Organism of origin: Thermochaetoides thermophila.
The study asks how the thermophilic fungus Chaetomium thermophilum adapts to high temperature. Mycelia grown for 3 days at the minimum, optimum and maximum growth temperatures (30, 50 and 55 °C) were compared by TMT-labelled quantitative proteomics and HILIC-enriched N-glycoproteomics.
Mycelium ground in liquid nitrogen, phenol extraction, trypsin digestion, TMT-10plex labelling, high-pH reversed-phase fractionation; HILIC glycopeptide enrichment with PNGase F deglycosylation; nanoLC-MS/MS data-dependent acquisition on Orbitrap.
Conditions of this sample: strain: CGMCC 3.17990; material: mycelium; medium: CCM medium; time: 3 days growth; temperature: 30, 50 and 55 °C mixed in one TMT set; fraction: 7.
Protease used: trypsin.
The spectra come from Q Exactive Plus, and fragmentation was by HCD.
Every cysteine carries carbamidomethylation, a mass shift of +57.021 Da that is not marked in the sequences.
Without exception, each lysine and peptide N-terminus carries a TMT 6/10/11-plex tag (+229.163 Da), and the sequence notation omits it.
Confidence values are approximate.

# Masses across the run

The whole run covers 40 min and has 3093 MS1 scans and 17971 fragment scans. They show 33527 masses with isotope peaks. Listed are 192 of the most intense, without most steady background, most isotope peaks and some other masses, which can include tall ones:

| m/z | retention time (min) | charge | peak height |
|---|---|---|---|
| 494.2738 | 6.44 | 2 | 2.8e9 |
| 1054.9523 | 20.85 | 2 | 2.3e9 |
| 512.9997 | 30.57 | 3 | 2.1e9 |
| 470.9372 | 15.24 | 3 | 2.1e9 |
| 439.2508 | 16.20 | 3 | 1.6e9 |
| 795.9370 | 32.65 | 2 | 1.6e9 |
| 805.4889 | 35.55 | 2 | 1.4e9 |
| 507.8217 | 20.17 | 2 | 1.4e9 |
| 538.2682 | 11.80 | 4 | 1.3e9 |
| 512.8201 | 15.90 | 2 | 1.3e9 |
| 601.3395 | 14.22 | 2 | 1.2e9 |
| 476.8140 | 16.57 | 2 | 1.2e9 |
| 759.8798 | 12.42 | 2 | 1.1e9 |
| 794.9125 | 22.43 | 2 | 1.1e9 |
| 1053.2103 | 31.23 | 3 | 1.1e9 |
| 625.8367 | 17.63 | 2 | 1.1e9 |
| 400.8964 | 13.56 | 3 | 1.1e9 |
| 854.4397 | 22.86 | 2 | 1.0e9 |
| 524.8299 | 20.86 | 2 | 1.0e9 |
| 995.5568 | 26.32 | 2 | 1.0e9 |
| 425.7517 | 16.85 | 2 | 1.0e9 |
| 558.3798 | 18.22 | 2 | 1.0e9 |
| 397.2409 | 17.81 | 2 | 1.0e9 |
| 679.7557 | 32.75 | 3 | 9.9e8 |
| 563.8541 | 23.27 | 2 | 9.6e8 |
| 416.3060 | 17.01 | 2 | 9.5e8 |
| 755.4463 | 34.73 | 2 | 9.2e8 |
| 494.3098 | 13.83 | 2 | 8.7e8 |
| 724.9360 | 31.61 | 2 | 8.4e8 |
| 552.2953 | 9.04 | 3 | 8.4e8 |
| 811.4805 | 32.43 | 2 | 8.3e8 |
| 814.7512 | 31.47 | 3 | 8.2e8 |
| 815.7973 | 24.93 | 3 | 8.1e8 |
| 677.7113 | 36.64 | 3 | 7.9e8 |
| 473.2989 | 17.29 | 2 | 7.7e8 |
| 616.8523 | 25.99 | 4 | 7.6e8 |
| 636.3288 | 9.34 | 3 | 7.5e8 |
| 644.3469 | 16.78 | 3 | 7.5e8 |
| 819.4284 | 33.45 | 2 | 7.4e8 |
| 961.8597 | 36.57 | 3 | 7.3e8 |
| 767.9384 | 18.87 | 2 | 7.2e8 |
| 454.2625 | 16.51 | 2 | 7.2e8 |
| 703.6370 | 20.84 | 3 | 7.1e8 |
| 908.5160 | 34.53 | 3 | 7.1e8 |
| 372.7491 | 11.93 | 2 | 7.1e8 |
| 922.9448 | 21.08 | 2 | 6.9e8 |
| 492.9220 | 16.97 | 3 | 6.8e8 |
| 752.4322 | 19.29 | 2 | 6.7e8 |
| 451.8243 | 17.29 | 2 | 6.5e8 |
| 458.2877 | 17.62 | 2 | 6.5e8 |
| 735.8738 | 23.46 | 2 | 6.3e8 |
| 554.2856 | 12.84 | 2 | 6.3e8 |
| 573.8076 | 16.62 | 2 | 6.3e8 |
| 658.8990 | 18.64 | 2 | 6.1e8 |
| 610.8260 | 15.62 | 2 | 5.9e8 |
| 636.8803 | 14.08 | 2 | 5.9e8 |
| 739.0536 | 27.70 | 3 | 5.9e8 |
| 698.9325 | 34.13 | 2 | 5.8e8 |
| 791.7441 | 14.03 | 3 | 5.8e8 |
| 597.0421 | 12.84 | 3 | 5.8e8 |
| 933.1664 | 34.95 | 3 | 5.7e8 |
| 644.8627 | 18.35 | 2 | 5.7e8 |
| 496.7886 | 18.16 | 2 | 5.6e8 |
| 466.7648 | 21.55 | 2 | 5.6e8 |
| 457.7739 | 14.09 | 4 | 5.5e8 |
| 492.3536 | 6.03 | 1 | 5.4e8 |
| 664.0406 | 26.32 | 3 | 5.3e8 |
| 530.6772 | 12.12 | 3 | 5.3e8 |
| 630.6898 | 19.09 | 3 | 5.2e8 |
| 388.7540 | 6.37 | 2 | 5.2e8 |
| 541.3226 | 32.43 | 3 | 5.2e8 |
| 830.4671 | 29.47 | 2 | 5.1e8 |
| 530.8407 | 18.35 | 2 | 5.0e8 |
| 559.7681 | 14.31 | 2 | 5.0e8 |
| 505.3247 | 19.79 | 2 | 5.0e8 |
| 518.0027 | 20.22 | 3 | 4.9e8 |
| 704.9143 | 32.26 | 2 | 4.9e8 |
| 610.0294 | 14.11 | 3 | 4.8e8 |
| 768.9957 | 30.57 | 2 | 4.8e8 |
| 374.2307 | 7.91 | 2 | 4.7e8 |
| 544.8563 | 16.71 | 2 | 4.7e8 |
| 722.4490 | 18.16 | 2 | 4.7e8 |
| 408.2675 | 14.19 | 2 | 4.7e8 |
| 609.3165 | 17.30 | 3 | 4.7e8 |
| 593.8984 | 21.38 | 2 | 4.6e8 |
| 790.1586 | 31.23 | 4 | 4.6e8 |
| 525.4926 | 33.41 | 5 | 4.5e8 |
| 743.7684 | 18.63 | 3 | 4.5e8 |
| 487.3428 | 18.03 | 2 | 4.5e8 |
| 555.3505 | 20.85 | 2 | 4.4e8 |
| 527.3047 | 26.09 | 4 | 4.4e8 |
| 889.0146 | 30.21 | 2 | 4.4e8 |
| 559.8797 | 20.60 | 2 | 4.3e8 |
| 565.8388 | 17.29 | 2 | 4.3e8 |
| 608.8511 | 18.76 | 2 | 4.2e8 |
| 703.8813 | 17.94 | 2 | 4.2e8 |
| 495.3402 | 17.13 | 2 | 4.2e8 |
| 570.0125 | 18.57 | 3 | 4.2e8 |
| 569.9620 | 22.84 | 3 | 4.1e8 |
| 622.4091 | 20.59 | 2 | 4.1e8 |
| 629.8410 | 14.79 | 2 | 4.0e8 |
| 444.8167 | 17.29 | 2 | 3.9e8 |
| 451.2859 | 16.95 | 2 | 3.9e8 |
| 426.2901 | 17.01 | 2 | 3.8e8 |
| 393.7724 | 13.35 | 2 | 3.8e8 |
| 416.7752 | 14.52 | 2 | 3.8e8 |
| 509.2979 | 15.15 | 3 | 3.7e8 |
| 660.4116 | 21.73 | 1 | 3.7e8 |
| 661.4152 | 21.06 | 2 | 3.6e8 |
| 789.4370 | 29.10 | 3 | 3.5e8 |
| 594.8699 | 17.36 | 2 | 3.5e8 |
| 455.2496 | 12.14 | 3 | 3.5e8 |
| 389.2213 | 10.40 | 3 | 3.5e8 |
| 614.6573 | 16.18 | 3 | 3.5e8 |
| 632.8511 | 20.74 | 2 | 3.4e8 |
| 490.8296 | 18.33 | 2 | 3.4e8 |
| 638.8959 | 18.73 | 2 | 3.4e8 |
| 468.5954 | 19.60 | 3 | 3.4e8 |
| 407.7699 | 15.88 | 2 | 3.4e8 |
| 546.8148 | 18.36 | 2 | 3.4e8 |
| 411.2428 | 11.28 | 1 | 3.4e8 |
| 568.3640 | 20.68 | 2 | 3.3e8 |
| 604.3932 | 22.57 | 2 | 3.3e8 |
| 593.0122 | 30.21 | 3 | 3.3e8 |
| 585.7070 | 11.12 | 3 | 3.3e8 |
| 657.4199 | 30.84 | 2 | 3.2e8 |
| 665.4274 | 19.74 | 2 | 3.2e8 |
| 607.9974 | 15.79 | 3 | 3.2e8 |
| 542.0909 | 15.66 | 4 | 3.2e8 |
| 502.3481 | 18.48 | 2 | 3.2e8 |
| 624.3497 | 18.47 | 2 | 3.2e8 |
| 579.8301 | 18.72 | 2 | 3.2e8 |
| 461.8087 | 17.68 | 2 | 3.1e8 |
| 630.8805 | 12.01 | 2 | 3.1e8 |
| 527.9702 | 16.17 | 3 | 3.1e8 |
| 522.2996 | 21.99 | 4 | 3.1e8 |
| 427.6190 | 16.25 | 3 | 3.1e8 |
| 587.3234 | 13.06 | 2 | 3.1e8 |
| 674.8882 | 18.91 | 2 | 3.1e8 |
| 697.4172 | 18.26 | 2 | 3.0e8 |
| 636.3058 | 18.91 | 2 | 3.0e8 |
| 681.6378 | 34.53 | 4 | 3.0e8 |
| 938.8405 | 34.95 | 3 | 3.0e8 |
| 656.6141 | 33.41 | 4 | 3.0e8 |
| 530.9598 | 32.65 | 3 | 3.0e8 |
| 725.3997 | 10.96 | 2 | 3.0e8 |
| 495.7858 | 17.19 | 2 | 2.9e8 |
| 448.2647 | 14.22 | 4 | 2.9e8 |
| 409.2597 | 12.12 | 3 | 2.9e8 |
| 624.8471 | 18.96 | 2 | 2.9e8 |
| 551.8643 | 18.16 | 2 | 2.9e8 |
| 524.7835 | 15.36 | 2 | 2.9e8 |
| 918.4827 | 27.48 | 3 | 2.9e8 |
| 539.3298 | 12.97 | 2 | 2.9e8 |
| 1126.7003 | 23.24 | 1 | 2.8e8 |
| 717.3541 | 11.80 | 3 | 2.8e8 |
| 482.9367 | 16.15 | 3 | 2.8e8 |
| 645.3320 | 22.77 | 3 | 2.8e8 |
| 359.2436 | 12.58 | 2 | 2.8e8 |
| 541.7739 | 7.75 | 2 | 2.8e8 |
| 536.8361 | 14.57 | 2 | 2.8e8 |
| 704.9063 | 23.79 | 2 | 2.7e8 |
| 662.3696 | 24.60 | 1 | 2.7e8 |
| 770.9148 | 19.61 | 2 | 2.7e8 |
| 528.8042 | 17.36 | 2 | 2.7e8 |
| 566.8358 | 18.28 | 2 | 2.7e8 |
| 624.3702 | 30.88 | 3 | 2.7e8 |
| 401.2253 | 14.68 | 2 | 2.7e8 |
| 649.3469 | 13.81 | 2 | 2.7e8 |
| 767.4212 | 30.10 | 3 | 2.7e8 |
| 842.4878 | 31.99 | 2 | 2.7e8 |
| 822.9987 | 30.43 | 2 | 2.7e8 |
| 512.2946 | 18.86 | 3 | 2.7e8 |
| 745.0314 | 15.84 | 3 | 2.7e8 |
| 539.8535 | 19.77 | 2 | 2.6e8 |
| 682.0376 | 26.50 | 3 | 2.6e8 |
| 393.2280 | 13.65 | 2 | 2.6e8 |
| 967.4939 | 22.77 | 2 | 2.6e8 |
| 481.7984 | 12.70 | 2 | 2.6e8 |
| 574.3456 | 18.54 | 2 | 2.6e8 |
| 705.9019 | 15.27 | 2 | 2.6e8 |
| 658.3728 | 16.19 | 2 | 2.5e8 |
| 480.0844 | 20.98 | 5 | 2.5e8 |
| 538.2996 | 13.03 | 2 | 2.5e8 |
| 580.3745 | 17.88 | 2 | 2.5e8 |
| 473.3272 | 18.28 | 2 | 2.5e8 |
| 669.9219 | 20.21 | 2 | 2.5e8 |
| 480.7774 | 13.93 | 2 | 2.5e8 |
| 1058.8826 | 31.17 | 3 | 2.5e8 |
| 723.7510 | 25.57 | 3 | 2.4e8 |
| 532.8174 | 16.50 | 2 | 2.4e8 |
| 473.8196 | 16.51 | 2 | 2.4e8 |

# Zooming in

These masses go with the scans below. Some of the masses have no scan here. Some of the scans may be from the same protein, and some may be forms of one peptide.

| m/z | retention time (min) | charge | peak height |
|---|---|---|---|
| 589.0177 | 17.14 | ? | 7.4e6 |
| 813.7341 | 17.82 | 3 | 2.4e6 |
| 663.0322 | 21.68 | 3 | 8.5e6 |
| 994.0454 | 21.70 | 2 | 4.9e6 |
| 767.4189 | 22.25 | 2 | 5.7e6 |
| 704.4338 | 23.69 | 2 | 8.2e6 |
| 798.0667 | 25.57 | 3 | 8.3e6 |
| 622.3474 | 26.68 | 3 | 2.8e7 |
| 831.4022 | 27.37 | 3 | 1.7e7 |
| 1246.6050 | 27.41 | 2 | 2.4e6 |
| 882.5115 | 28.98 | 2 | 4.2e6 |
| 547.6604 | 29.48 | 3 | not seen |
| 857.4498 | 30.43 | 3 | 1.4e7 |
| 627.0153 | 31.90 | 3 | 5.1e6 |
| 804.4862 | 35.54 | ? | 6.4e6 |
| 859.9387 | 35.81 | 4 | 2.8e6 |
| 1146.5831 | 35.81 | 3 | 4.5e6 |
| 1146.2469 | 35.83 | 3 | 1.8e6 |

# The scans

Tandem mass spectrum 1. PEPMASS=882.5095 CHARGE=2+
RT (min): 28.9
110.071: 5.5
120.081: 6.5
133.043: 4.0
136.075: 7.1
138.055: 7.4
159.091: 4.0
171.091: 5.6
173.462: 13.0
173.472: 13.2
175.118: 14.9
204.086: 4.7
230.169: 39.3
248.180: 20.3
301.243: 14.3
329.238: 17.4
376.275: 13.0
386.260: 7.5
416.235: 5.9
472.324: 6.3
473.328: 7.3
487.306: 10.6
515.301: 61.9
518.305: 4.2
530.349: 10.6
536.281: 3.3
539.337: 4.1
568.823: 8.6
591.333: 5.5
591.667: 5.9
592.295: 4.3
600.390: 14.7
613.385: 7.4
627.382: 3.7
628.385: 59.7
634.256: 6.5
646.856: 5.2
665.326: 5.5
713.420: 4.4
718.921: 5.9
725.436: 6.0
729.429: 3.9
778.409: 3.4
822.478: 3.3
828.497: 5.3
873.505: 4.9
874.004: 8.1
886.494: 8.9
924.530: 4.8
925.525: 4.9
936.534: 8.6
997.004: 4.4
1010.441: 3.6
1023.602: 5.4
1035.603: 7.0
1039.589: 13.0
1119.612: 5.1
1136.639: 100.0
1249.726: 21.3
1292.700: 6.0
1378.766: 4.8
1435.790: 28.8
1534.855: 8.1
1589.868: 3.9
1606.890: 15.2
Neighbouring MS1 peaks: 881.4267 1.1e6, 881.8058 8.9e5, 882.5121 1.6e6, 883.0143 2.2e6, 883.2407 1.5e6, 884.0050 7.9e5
Sequences that fit:
1) VGELPPNVQEIIAR (99%)
Assigned peaks:
y1	175.118
intact tag	230.169
a1	301.243
b1	329.238
b2	386.260
y4	472.324
a3	487.306
b3	515.301
int PPNVQ	536.281
y10 2+	568.823
a4	600.390
b4	628.385
int PPNVQE	665.326
b5	725.436
y6	729.429
y7	828.497
precursor-H2O 2+	873.505
precursor-NH3 2+	874.004
y8-H2O	924.530
y8-H2O M+1	925.525
b7	936.534
b8	1035.603
y9	1039.589
y10-NH3	1119.612
y10	1136.639
y11	1249.726
b10	1292.700
y12	1378.766
y13	1435.790

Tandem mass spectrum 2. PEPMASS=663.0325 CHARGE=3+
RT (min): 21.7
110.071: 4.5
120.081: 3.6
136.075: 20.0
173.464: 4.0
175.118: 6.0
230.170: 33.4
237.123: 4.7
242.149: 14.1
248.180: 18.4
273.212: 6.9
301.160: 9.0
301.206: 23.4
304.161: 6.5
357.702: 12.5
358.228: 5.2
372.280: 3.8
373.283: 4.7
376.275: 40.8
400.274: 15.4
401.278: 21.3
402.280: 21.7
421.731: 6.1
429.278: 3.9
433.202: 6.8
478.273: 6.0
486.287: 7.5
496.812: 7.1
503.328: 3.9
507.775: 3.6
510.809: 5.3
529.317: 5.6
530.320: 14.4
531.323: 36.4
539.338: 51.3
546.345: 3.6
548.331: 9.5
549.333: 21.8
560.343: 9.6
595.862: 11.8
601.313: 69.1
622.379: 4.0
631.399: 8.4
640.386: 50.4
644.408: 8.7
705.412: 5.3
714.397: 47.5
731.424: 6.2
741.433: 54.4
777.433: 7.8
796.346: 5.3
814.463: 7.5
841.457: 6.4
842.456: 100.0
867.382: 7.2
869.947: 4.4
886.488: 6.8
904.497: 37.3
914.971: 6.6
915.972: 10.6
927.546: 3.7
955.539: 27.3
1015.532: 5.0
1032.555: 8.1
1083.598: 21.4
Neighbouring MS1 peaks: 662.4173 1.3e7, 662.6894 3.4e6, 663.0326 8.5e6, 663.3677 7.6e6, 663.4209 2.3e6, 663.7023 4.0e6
Sequences that fit:
1) QQDLQLQYTTYK (99%)
Assigned peaks:
Y immonium	136.075
intact tag	230.170
int LQ	242.149
b1	358.228
y1	376.275
b2	486.287
y6-H2O 2+	507.775
y2	539.338
b3	601.313
y3-H2O	622.379
y3	640.386
b4	714.397
y4	741.433
a5	814.463
b5	842.456
y5-H2O	886.488
y5	904.497
a6	927.546
b6	955.539
y6-NH3	1015.532
y6	1032.555
b7	1083.598

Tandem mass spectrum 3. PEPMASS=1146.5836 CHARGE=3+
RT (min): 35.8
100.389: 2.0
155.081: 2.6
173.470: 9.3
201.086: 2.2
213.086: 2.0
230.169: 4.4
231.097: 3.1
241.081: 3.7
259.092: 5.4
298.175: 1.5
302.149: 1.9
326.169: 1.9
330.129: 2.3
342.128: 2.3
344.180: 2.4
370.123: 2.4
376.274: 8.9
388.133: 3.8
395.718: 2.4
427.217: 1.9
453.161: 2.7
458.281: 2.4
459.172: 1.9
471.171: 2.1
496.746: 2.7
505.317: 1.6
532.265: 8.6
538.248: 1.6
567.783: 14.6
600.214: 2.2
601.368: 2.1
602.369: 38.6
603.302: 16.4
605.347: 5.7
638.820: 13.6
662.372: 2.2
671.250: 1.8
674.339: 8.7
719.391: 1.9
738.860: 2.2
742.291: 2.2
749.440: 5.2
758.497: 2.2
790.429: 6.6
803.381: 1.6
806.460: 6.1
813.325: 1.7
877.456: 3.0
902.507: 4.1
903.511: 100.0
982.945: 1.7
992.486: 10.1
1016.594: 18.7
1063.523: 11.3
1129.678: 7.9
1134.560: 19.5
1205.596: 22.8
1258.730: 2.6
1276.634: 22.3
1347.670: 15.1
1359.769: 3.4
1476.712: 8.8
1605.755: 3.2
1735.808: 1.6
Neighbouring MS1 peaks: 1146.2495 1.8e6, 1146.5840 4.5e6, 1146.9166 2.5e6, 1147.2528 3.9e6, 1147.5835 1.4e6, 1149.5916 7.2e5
Sequences that fit:
1) DLFGGASDAAAAAEEEETLTEILPGFPEK as its M+1 isotope (99%)
Assigned peaks:
int PG	155.081
int AE	201.086
int ET-H2O	213.086
intact tag	230.169
int ET	231.097
int EE-H2O	241.081
int EE	259.092
int PGF	302.149
int ETL-H2O	326.169
int AEE	330.129
int ETL	344.180
int EEE-H2O	370.123
y1	376.274
int EEE	388.133
b2	458.281
int AEEE	459.172
y2	505.317
y3	602.369
b3	605.347
b4	662.372
b5	719.391
y4	749.440
b6	790.429
y5	806.460
b7	877.456
y6	903.511
b8	992.486
y7	1016.594
b9	1063.523
y8	1129.678
b10	1134.560
b11	1205.596
y9	1258.730
b12	1276.634
b13	1347.670
y10	1359.769
b14	1476.712
b15	1605.755

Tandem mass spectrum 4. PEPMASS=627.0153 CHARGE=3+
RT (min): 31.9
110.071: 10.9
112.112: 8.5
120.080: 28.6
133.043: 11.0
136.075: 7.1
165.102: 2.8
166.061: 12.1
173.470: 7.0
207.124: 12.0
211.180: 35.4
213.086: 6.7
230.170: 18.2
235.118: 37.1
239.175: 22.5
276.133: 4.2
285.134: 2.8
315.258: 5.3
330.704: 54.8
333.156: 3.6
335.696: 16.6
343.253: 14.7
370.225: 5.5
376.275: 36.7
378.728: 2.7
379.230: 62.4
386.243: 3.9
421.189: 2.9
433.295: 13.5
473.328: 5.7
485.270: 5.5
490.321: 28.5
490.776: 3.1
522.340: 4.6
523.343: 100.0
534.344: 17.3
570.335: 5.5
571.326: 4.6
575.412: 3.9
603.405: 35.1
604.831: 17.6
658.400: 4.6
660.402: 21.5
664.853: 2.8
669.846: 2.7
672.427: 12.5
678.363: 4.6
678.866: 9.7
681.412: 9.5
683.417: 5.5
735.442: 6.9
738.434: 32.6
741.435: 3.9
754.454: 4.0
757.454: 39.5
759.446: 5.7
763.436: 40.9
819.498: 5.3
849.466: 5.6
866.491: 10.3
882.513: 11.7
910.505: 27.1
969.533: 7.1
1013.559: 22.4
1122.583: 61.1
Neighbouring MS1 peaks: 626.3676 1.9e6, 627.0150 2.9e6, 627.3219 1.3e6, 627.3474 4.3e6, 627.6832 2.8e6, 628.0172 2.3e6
Sequences that fit:
1) IFICFPDPHFK (99%)
Assigned peaks:
H immonium	110.071
F immonium	120.080
C(cam) immonium	133.043
int PH-CO	207.124
int PD	213.086
intact tag	230.170
int PH	235.118
int HF	285.134
a1	315.258
y3 2+	330.704
b1	343.253
y1	376.275
y4 2+	379.230
int FIC	421.189
y6 2+	485.270
b2	490.321
y2	523.343
a3	575.412
b3	603.405
y3	660.402
b9-H2O 2+	669.846
a4	735.442
y4	757.454
b4	763.436
a5	882.513
b5	910.505
y6	969.533
b7	1122.583

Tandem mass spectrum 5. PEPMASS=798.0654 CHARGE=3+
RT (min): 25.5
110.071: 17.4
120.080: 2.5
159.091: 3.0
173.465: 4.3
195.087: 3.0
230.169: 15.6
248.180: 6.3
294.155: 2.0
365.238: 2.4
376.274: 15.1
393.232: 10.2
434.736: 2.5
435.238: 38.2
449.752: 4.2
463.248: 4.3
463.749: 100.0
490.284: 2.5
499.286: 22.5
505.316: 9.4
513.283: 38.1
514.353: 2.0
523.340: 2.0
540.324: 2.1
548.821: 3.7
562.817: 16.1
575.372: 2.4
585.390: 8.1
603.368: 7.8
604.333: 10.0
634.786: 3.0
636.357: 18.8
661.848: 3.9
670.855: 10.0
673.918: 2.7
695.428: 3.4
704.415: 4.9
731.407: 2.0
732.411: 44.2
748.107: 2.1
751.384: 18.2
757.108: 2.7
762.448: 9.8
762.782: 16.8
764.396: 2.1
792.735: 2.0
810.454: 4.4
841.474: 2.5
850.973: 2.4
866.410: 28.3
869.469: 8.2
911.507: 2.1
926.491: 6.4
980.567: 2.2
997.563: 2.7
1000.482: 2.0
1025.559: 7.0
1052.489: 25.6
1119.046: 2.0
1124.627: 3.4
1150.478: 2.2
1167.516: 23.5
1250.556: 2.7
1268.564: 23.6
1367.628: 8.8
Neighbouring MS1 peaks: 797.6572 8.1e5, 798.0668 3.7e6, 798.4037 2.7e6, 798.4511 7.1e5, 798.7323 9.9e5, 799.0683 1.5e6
Sequences that fit:
1) YPIEHGVVTN[Deamidated]WDDMEK (99%)
Assigned peaks:
H immonium	110.071
W immonium	159.091
int HG	195.087
intact tag	230.169
int HGV	294.155
a1	365.238
y1	376.274
b1	393.232
b5 2+	435.238
b6 2+	463.749
b2	490.284
y2	505.316
b7 2+	513.283
b8 2+	562.817
a3	575.372
b3	603.368
b9-H2O 2+	604.333
y8 2+	634.786
y3	636.357
b10-H2O 2+	661.848
b10 2+	670.855
a4	704.415
b4	732.411
y4	751.384
a5	841.474
y5	866.410
b5	869.469
b6	926.491
a7	997.563
y15 2+	1000.482
b7	1025.559
y6	1052.489
b8	1124.627
y7	1167.516
y8-H2O	1250.556
y8	1268.564
y9	1367.628

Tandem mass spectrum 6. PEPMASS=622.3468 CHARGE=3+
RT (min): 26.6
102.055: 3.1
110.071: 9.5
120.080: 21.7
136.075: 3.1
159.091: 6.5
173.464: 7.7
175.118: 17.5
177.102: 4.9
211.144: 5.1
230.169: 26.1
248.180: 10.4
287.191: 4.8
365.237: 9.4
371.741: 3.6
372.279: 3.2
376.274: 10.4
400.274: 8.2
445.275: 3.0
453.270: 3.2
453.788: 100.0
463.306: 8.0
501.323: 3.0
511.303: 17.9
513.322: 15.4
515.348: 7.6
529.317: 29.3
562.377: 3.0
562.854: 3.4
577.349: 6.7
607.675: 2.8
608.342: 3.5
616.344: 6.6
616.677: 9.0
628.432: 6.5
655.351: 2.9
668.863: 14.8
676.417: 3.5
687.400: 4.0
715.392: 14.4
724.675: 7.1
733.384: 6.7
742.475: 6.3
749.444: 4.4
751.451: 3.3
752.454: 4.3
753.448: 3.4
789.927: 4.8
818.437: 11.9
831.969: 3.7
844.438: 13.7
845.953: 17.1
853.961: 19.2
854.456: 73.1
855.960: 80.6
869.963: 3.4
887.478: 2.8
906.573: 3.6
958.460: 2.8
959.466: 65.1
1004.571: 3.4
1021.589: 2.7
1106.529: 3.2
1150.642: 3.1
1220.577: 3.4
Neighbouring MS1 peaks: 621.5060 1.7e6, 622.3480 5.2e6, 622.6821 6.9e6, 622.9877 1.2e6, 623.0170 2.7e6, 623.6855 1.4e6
Sequences that fit:
1) GLEWEDFNLKR (99%)
Assigned peaks:
E immonium	102.055
F immonium	120.080
W immonium	159.091
y1	175.118
intact tag	230.169
b1	287.191
y4-NH3 2+	371.741
a2	372.279
b2	400.274
y5-NH3 2+	445.275
y5 2+	453.788
a3	501.323
y6 2+	511.303
y2-NH3	515.348
b3	529.317
precursor-H2O 3+	616.344
precursor-NH3 3+	616.677
y3-NH3	628.432
y8 2+	668.863
a4	687.400
b4	715.392
y9 2+	733.384
y4-NH3	742.475
y10 2+	789.927
b5	844.438
y5	906.573
b6	959.466
y6-NH3	1004.571
y6	1021.589
b7	1106.529
y7	1150.642
b8	1220.577

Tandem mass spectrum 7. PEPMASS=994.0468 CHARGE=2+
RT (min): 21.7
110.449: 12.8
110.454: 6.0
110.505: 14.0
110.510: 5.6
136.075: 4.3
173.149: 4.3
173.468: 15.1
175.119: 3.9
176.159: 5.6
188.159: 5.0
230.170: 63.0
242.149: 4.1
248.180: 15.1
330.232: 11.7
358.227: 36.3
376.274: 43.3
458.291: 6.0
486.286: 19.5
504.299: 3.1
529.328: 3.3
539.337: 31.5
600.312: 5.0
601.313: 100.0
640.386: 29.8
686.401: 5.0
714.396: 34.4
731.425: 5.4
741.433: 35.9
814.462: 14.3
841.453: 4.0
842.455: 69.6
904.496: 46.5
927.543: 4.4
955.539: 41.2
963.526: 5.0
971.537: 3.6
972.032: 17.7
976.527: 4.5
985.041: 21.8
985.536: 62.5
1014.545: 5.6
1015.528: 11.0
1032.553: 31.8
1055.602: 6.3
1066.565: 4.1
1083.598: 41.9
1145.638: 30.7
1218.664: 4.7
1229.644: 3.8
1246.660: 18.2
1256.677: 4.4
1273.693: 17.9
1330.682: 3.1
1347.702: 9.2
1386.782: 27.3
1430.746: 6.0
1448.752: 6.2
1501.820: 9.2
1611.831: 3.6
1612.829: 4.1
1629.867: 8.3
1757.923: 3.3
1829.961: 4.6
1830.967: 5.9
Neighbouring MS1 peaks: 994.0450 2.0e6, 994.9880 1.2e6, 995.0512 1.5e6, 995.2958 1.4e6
Same neutral mass as scan 2, at another charge and at about the same time. Shared peaks include that scan's b6, b7, y1, y2, y3, y4, y5 and y6.
Sequences that fit:
1) QQDLQLQYTTYK (99%)
Assigned peaks:
Y immonium	136.075
intact tag	230.170
int LQ	242.149
a1	330.232
b1	358.227
y1	376.274
a2	458.291
b2	486.286
y2	539.337
b3	601.313
y3	640.386
a4	686.401
b4	714.396
y4	741.433
a5	814.462
b5	842.455
y5	904.496
a6	927.543
b6	955.539
precursor-H2O 2+	985.041
precursor-NH3 2+	985.536
y6-H2O	1014.545
y6-NH3	1015.528
y6	1032.553
a7	1055.602
b7-NH3	1066.565
b7	1083.598
y7	1145.638
a8	1218.664
b8-NH3	1229.644
b8	1246.660
y8-NH3	1256.677
y8	1273.693
b9-NH3	1330.682
b9	1347.702
y9	1386.782
b10-H2O	1430.746
b10	1448.752
y10	1501.820
b11	1611.831
y11-NH3	1612.829
y11	1629.867

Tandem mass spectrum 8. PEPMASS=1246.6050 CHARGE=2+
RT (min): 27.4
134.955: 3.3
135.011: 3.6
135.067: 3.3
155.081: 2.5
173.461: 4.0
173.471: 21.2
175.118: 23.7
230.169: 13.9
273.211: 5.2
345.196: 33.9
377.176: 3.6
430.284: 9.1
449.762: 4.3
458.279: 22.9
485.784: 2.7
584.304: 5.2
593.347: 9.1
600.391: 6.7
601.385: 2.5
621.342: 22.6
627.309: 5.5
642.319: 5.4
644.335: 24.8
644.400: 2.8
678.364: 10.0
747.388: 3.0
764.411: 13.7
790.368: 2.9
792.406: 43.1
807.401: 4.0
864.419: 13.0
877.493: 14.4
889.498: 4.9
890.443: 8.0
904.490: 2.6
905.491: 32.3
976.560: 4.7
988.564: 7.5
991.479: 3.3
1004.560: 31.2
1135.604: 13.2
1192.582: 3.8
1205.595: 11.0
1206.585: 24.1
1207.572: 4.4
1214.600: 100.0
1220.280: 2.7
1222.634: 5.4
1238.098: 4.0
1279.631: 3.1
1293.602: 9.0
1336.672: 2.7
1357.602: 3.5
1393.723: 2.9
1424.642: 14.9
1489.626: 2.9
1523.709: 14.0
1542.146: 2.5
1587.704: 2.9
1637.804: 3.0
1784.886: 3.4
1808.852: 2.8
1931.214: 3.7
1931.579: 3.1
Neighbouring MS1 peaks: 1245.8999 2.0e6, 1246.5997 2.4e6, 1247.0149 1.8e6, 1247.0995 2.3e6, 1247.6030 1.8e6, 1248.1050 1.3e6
Sequences that fit:
1) DLYGNIVMSGGTTM[Oxidation]YPGLSDR (99%)
Assigned peaks:
int PG	155.081
y1	175.118
intact tag	230.169
b1	345.196
y3	377.176
a2	430.284
b2	458.279
a3	593.347
b3	621.342
y6-NH3	627.309
y6	644.335
b4	678.364
a5	764.411
y7-NH3	790.368
b5	792.406
y7	807.401
a6	877.493
b6	905.491
a7	976.560
y9-CH4SO	991.479
b7	1004.560
b8	1135.604
b9-NH3	1205.595
precursor-CH4SO 2+	1214.600
b9	1222.634
precursor-NH3 2+	1238.098
y13-CH4SO	1293.602
b11	1336.672
y13	1357.602
y14-CH4SO	1424.642
y15-CH4SO	1523.709
y15	1587.704

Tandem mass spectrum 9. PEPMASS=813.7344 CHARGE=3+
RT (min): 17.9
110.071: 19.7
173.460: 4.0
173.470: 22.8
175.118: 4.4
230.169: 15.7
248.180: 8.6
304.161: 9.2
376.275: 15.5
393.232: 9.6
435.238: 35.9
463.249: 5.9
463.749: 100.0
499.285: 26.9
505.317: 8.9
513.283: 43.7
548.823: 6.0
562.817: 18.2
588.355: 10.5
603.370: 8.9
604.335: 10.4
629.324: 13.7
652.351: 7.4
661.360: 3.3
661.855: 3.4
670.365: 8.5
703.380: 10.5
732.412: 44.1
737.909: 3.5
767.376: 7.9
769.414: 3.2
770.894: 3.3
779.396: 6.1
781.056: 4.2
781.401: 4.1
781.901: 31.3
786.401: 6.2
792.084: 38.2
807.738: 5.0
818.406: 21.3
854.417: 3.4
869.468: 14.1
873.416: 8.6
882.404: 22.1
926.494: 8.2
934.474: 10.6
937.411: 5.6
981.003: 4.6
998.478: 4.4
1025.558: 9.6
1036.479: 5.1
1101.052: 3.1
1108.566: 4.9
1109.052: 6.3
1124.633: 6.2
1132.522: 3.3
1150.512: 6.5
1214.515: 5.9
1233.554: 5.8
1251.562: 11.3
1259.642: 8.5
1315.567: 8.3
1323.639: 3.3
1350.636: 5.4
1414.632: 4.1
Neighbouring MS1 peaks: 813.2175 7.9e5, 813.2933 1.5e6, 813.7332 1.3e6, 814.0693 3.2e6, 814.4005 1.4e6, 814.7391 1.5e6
Against scan 5, this peptide measures about 47.01 Da heavier. Recurring here: that scan's b6, b6 2+, b7, b7 2+, b8, b8 2+, y1 and y2. Shifted by that mass: that scan's y7 to 1214.515, y8 to 1315.567, y9 to 1414.632.
Sequences that fit:
1) YPIEHGVVTNW[Dioxidation]DDM[Oxidation]EK (90%)
Assigned peaks:
H immonium	110.071
intact tag	230.169
y1	376.275
b1	393.232
b5 2+	435.238
b6 2+	463.749
y2	505.317
b7 2+	513.283
b8 2+	562.817
y3-CH4SO	588.355
b3	603.370
b9-H2O 2+	604.335
y3	652.351
b10-H2O 2+	661.360
b10 2+	670.365
y4-CH4SO	703.380
b4	732.412
y4	767.376
b11 2+	779.396
y5-CH4SO	818.406
b5	869.468
y5	882.404
b6	926.494
b7	1025.558
y6-CH4SO	1036.479
b8	1124.633
y7-CH4SO	1150.512
y7	1214.515
y8-CH4SO	1251.562
y8	1315.567
y9-CH4SO	1350.636
y9	1414.632

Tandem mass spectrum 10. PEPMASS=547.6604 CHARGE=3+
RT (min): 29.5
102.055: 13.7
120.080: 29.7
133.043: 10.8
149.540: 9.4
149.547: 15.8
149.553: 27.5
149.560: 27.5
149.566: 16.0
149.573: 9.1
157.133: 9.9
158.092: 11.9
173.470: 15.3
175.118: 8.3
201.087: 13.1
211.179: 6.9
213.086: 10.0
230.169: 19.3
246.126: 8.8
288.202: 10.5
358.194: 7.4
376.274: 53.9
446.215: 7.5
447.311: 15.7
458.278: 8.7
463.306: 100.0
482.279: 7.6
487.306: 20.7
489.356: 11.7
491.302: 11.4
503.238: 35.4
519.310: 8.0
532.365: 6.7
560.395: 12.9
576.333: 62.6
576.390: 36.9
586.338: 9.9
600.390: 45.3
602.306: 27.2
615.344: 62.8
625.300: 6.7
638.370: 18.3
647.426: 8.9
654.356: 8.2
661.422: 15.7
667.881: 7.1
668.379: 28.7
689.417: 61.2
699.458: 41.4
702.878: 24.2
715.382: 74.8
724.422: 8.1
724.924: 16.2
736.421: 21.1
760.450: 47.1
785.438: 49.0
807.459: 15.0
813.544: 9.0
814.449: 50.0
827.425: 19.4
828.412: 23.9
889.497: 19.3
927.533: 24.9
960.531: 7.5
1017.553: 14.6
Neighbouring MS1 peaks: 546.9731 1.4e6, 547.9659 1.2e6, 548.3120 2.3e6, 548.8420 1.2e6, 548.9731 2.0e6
Sequences that fit:
1) GVTIVLPDPTELR as its M+2 isotope (99%)
Assigned peaks:
E immonium	102.055
y1-NH3	158.092
y1	175.118
intact tag	230.169
y2	288.202
b3	487.306
b4	600.390
y5	615.344
y12-H2O 2+	667.881
y12-NH3 2+	668.379
b5	699.458
y7	827.425

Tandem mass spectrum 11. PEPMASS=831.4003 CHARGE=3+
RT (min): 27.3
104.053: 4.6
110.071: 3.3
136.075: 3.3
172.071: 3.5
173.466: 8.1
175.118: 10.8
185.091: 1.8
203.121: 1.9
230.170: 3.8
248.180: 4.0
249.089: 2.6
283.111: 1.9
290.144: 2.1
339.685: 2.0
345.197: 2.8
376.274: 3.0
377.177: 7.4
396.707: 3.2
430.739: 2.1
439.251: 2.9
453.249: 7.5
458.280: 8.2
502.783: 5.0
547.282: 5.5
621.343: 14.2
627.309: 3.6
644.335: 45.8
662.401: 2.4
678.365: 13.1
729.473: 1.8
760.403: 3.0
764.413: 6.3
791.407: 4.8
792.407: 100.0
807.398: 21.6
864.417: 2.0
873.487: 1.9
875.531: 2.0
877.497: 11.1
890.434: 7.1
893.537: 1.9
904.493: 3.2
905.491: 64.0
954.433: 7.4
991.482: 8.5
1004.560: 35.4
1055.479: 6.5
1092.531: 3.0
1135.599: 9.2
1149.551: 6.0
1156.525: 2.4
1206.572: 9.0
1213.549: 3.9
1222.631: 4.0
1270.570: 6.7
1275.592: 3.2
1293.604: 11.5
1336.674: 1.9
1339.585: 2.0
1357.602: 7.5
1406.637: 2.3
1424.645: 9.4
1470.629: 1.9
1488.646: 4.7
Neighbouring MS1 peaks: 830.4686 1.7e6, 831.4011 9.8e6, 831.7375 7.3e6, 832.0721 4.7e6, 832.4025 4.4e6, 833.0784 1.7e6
Same neutral mass as scan 8, in a different charge state and at about the same time. The peaks in common include scan 8's b8, b9, b11, y1, y3, y6, y7 and y13.
Sequences that fit:
1) DLYGNIVMSGGTTM[Oxidation]YPGLSDR (99%)
Assigned peaks:
M immonium	104.053
Y immonium	136.075
int GN	172.071
y1	175.118
intact tag	230.170
int TM[Oxidation]	249.089
y2	290.144
b1	345.197
y3	377.177
b2	458.280
y5	547.282
b3	621.343
y6-NH3	627.309
y6	644.335
b4	678.365
a5	764.413
b5	792.407
y7	807.398
a6	877.497
y8-CH4SO	890.434
b6	905.491
y8	954.433
y9-CH4SO	991.482
b7	1004.560
y9	1055.479
y10-CH4SO	1092.531
b8	1135.599
y11-CH4SO	1149.551
y10	1156.525
y12-CH4SO	1206.572
y11	1213.549
b9	1222.631
y12	1270.570
y13-CH4SO	1293.604
b11	1336.674
y13-H2O	1339.585
y13	1357.602
y14-CH4SO	1424.645
y14-H2O	1470.629
y14	1488.646

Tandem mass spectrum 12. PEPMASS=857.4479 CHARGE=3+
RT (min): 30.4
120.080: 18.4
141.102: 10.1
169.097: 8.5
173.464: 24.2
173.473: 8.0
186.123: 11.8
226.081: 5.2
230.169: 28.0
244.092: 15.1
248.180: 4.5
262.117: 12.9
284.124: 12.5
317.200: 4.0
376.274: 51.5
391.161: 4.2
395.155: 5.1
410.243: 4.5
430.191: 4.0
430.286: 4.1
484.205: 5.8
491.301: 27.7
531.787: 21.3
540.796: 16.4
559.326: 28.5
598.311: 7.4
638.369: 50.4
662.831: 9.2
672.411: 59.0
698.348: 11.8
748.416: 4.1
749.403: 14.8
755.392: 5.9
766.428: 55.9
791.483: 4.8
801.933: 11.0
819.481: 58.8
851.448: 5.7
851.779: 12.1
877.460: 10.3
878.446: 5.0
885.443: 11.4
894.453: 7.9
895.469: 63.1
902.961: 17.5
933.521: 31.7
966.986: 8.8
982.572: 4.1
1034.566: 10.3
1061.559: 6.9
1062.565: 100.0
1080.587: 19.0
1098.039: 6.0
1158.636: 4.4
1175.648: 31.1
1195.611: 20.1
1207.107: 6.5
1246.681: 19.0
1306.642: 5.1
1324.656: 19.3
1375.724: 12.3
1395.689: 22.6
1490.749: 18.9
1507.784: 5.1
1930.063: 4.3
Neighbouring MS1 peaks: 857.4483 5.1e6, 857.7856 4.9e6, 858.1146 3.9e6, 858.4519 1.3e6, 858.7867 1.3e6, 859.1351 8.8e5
Sequences that fit: none found

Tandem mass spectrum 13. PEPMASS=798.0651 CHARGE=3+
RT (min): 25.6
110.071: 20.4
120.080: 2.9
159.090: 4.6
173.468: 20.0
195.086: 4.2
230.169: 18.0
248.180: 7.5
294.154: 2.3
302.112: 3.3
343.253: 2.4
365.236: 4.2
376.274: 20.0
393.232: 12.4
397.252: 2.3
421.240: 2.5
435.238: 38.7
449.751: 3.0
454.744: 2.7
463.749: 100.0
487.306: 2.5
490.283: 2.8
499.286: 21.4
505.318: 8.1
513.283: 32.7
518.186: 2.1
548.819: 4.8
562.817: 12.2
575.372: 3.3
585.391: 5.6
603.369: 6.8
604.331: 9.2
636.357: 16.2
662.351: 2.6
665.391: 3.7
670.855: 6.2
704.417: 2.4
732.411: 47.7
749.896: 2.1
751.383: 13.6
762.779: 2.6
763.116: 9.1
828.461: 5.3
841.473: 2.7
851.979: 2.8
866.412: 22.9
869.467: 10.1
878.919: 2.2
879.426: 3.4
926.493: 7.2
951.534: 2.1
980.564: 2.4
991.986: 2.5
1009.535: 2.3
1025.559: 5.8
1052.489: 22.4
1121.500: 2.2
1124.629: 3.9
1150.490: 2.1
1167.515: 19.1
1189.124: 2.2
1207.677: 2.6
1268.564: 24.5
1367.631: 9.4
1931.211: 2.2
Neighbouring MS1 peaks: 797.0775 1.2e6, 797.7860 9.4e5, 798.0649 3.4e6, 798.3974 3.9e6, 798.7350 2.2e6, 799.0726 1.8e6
Same precursor as scan 5 and at about the same time. Shared peaks include that scan's y2, y3, y4, y5, y6, y7, y8 and y9.
Sequences that fit:
1) YPIEHGVVTN[Deamidated]WDDMEK (99%)
Assigned peaks:
H immonium	110.071
W immonium	159.090
int HG	195.086
intact tag	230.169
int HGV	294.154
int N[Deamidated]W	302.112
a1	365.236
y1	376.274
b1	393.232
b5 2+	435.238
b6-H2O 2+	454.744
b6 2+	463.749
y2-H2O	487.306
b2	490.283
y2	505.318
b7 2+	513.283
int TN[Deamidated]WD	518.186
b8 2+	562.817
a3	575.372
b3	603.369
b9-H2O 2+	604.331
y3	636.357
b10 2+	670.855
a4	704.417
b4	732.411
y4	751.383
a5	841.473
y5	866.412
b5	869.467
b13 2+	878.919
b13 2+ M+1	879.426
b6	926.493
b7	1025.559
y6	1052.489
b8	1124.629
y7-NH3	1150.490
y7	1167.515
y8	1268.564
y9	1367.631

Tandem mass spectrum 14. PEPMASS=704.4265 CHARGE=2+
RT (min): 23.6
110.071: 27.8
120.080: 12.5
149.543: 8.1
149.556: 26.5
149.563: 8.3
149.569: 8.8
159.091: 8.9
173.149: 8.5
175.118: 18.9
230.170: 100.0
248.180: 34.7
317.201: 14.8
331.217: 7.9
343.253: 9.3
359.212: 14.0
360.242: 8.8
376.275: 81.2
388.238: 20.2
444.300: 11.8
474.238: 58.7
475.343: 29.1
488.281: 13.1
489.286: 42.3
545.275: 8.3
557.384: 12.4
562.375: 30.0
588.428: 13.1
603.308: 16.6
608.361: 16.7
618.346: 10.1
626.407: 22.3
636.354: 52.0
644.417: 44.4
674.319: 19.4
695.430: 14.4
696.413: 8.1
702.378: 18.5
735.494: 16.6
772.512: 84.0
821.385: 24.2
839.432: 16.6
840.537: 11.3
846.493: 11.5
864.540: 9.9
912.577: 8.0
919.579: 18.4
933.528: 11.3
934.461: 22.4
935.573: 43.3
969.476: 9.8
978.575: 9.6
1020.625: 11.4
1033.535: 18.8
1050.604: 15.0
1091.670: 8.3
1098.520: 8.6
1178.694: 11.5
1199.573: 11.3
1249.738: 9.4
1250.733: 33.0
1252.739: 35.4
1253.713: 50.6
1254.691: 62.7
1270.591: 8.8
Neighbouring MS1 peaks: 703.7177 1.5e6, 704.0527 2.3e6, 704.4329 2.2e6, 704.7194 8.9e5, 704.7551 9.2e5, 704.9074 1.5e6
Sequences that fit:
1) SATFPISVK (90%)
Assigned peaks:
F immonium	120.080
intact tag	230.170
b1	317.201
a2	360.242
y1	376.275
b2	388.238
y2	475.343
b3	489.286
y3	562.375
a4	608.361
b4-H2O	618.346
b4	636.354
precursor-H2O 2+	695.430
y5	772.512
b6	846.493
y6	919.579
b7	933.528
y7	1020.625
y8	1091.670

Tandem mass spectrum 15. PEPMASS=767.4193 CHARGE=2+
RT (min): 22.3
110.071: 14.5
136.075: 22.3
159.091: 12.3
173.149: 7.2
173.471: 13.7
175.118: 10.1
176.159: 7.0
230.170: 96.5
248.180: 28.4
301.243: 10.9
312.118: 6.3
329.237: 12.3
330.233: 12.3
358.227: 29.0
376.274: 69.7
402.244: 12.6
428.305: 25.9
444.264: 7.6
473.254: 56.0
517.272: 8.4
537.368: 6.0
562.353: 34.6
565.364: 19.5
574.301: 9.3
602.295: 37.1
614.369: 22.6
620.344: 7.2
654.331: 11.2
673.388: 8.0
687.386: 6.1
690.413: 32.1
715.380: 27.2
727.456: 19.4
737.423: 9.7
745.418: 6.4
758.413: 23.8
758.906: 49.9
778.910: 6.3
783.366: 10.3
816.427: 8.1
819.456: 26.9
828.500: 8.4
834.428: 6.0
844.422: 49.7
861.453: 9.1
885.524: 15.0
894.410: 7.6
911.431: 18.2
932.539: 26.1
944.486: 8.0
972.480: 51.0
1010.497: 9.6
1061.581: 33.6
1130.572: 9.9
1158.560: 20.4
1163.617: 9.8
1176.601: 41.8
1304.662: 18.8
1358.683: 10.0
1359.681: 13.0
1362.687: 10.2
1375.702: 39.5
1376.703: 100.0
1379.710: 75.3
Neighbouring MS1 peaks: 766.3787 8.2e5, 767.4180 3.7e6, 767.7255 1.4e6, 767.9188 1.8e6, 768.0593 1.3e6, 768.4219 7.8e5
Sequences that fit:
1) QDELEQWK (99%)
Assigned peaks:
W immonium	159.091
intact tag	230.170
a1	330.233
b1	358.227
y1	376.274
b2	473.254
y2	562.353
a3	574.301
b3	602.295
y3-NH3	673.388
a4	687.386
y3	690.413
b4	715.380
precursor-H2O 2+	758.413
precursor-NH3 2+	758.906
a5	816.427
y4	819.456
b5	844.422
y5	932.539
a6	944.486
b6	972.480
y6	1061.581
a7	1130.572
b7	1158.560
y7	1176.601
Likely co-fragmented peptide: VDLGITGYDQVQEHDAGVR, 3+, precursor 767.73. Ions: y1 175.118, y4 402.244, b2 444.264, y5 517.272, b4 614.369, y6 654.331, b5 727.456, y7 783.366, b6 828.500, b7 885.524, y8 911.431, y9 1010.497, b9 1163.617

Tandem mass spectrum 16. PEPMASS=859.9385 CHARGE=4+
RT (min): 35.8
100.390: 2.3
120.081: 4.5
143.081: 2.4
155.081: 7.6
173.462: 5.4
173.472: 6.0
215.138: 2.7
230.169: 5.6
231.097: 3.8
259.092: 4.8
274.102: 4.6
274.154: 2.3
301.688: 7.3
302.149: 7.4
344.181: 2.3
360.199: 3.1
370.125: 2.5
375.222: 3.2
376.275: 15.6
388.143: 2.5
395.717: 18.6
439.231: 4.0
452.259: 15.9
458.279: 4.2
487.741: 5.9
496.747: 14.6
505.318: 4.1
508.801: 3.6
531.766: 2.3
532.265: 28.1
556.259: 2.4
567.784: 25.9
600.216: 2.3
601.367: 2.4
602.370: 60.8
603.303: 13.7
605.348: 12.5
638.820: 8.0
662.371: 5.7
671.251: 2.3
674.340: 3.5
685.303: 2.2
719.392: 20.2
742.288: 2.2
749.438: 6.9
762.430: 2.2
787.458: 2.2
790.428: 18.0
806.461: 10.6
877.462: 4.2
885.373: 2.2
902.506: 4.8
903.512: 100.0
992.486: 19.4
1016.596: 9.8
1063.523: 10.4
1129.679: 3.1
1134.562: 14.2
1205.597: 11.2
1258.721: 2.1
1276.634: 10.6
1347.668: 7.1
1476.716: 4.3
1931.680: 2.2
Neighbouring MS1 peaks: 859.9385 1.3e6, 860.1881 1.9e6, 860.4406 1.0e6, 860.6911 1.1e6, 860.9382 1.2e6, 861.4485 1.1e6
Sequences that fit:
1) DLFGGASDAAAAAEEEETLTEILPGFPEK (99%)
Assigned peaks:
F immonium	120.081
int AA	143.081
int PG	155.081
int TL	215.138
intact tag	230.169
int ET	231.097
int EE	259.092
int ASD	274.102
y3 2+	301.688
int PGF	302.149
int ETL	344.181
y4 2+	375.222
y1	376.275
y6 2+	452.259
b2	458.279
y2	505.318
y7 2+	508.801
y3	602.370
b3	605.348
b4	662.371
b5	719.392
y4	749.438
a6	762.430
y12 2+	787.458
b6	790.428
y5	806.461
b7	877.462
y6	903.512
b8	992.486
y7	1016.596
b9	1063.523
y8	1129.679
b10	1134.562
b11	1205.597
y9	1258.721
b12	1276.634
b13	1347.668
b14	1476.716

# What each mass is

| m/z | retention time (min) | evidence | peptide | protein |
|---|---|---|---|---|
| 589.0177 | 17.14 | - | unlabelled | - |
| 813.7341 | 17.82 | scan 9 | YPIEHGVVTNW[Dioxidation]DDM[Oxidation]EK | Actin (G0SE15) |
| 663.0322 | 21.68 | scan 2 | QQDLQLQYTTYK | Prefoldin subunit 2 (G0SBK7) |
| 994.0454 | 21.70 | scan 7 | QQDLQLQYTTYK | Prefoldin subunit 2 (G0SBK7) |
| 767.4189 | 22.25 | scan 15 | QDELEQWK | Prefoldin subunit 2 (G0SBK7) |
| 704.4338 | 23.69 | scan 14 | SATFPISVK | ATP-dependent RNA helicase DHH1 (G0S2S5) |
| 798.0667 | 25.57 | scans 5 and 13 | YPIEHGVVTN[Deamidated]WDDMEK | Actin (G0SE15) |
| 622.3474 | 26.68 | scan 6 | GLEWEDFNLKR | ATP-dependent RNA helicase DHH1 (G0S2S5) |
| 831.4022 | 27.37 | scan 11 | DLYGNIVMSGGTTM[Oxidation]YPGLSDR | Actin (G0SE15) |
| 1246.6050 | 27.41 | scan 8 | DLYGNIVMSGGTTM[Oxidation]YPGLSDR | Actin (G0SE15) |
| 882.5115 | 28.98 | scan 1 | VGELPPNVQEIIAR | Homoaconitase, mitochondrial (G0SHD0) |
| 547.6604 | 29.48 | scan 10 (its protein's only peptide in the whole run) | GVTIVLPDPTELR as its M+2 isotope | Putative transporter protein (G0S8L5) (rests on one peptide) |
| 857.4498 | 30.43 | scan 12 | unlabelled | - |
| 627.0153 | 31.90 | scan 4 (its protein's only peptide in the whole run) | IFICFPDPHFK | TRM8 (rests on one peptide) |
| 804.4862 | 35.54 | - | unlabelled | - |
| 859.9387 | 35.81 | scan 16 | DLFGGASDAAAAAEEEETLTEILPGFPEK | Homoaconitase, mitochondrial (G0SHD0) |
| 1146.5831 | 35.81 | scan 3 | DLFGGASDAAAAAEEEETLTEILPGFPEK as its M+1 isotope | Homoaconitase, mitochondrial (G0SHD0) |
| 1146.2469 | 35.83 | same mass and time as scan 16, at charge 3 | DLFGGASDAAAAAEEEETLTEILPGFPEK | Homoaconitase, mitochondrial (G0SHD0) |

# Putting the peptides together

- Scans 1, 3 and 16: 2 peptides of Homoaconitase, mitochondrial (CTHT_0069590, G0SHD0, Chaetomium thermophilum). These scans cover residues 578-606 and 765-778 of its 791 residues.
- Scans 2, 7 and 15: 2 peptides of Prefoldin subunit 2 (CTHT_0053930, G0SBK7, Chaetomium thermophilum). These scans cover residues 11-22 and 100-107 of its 130 residues.
- Scans 5, 8, 9, 11 and 13: 2 peptides of Actin (CTHT_0062070, G0SE15, Chaetomium thermophilum). These scans cover residues 69-84 and 292-312 of its 375 residues.
- Scans 6 and 14: 2 peptides of ATP-dependent RNA helicase DHH1 (CTHT_0018310, G0S2S5, Chaetomium thermophilum). These scans cover residues 41-51 and 222-230 of its 554 residues.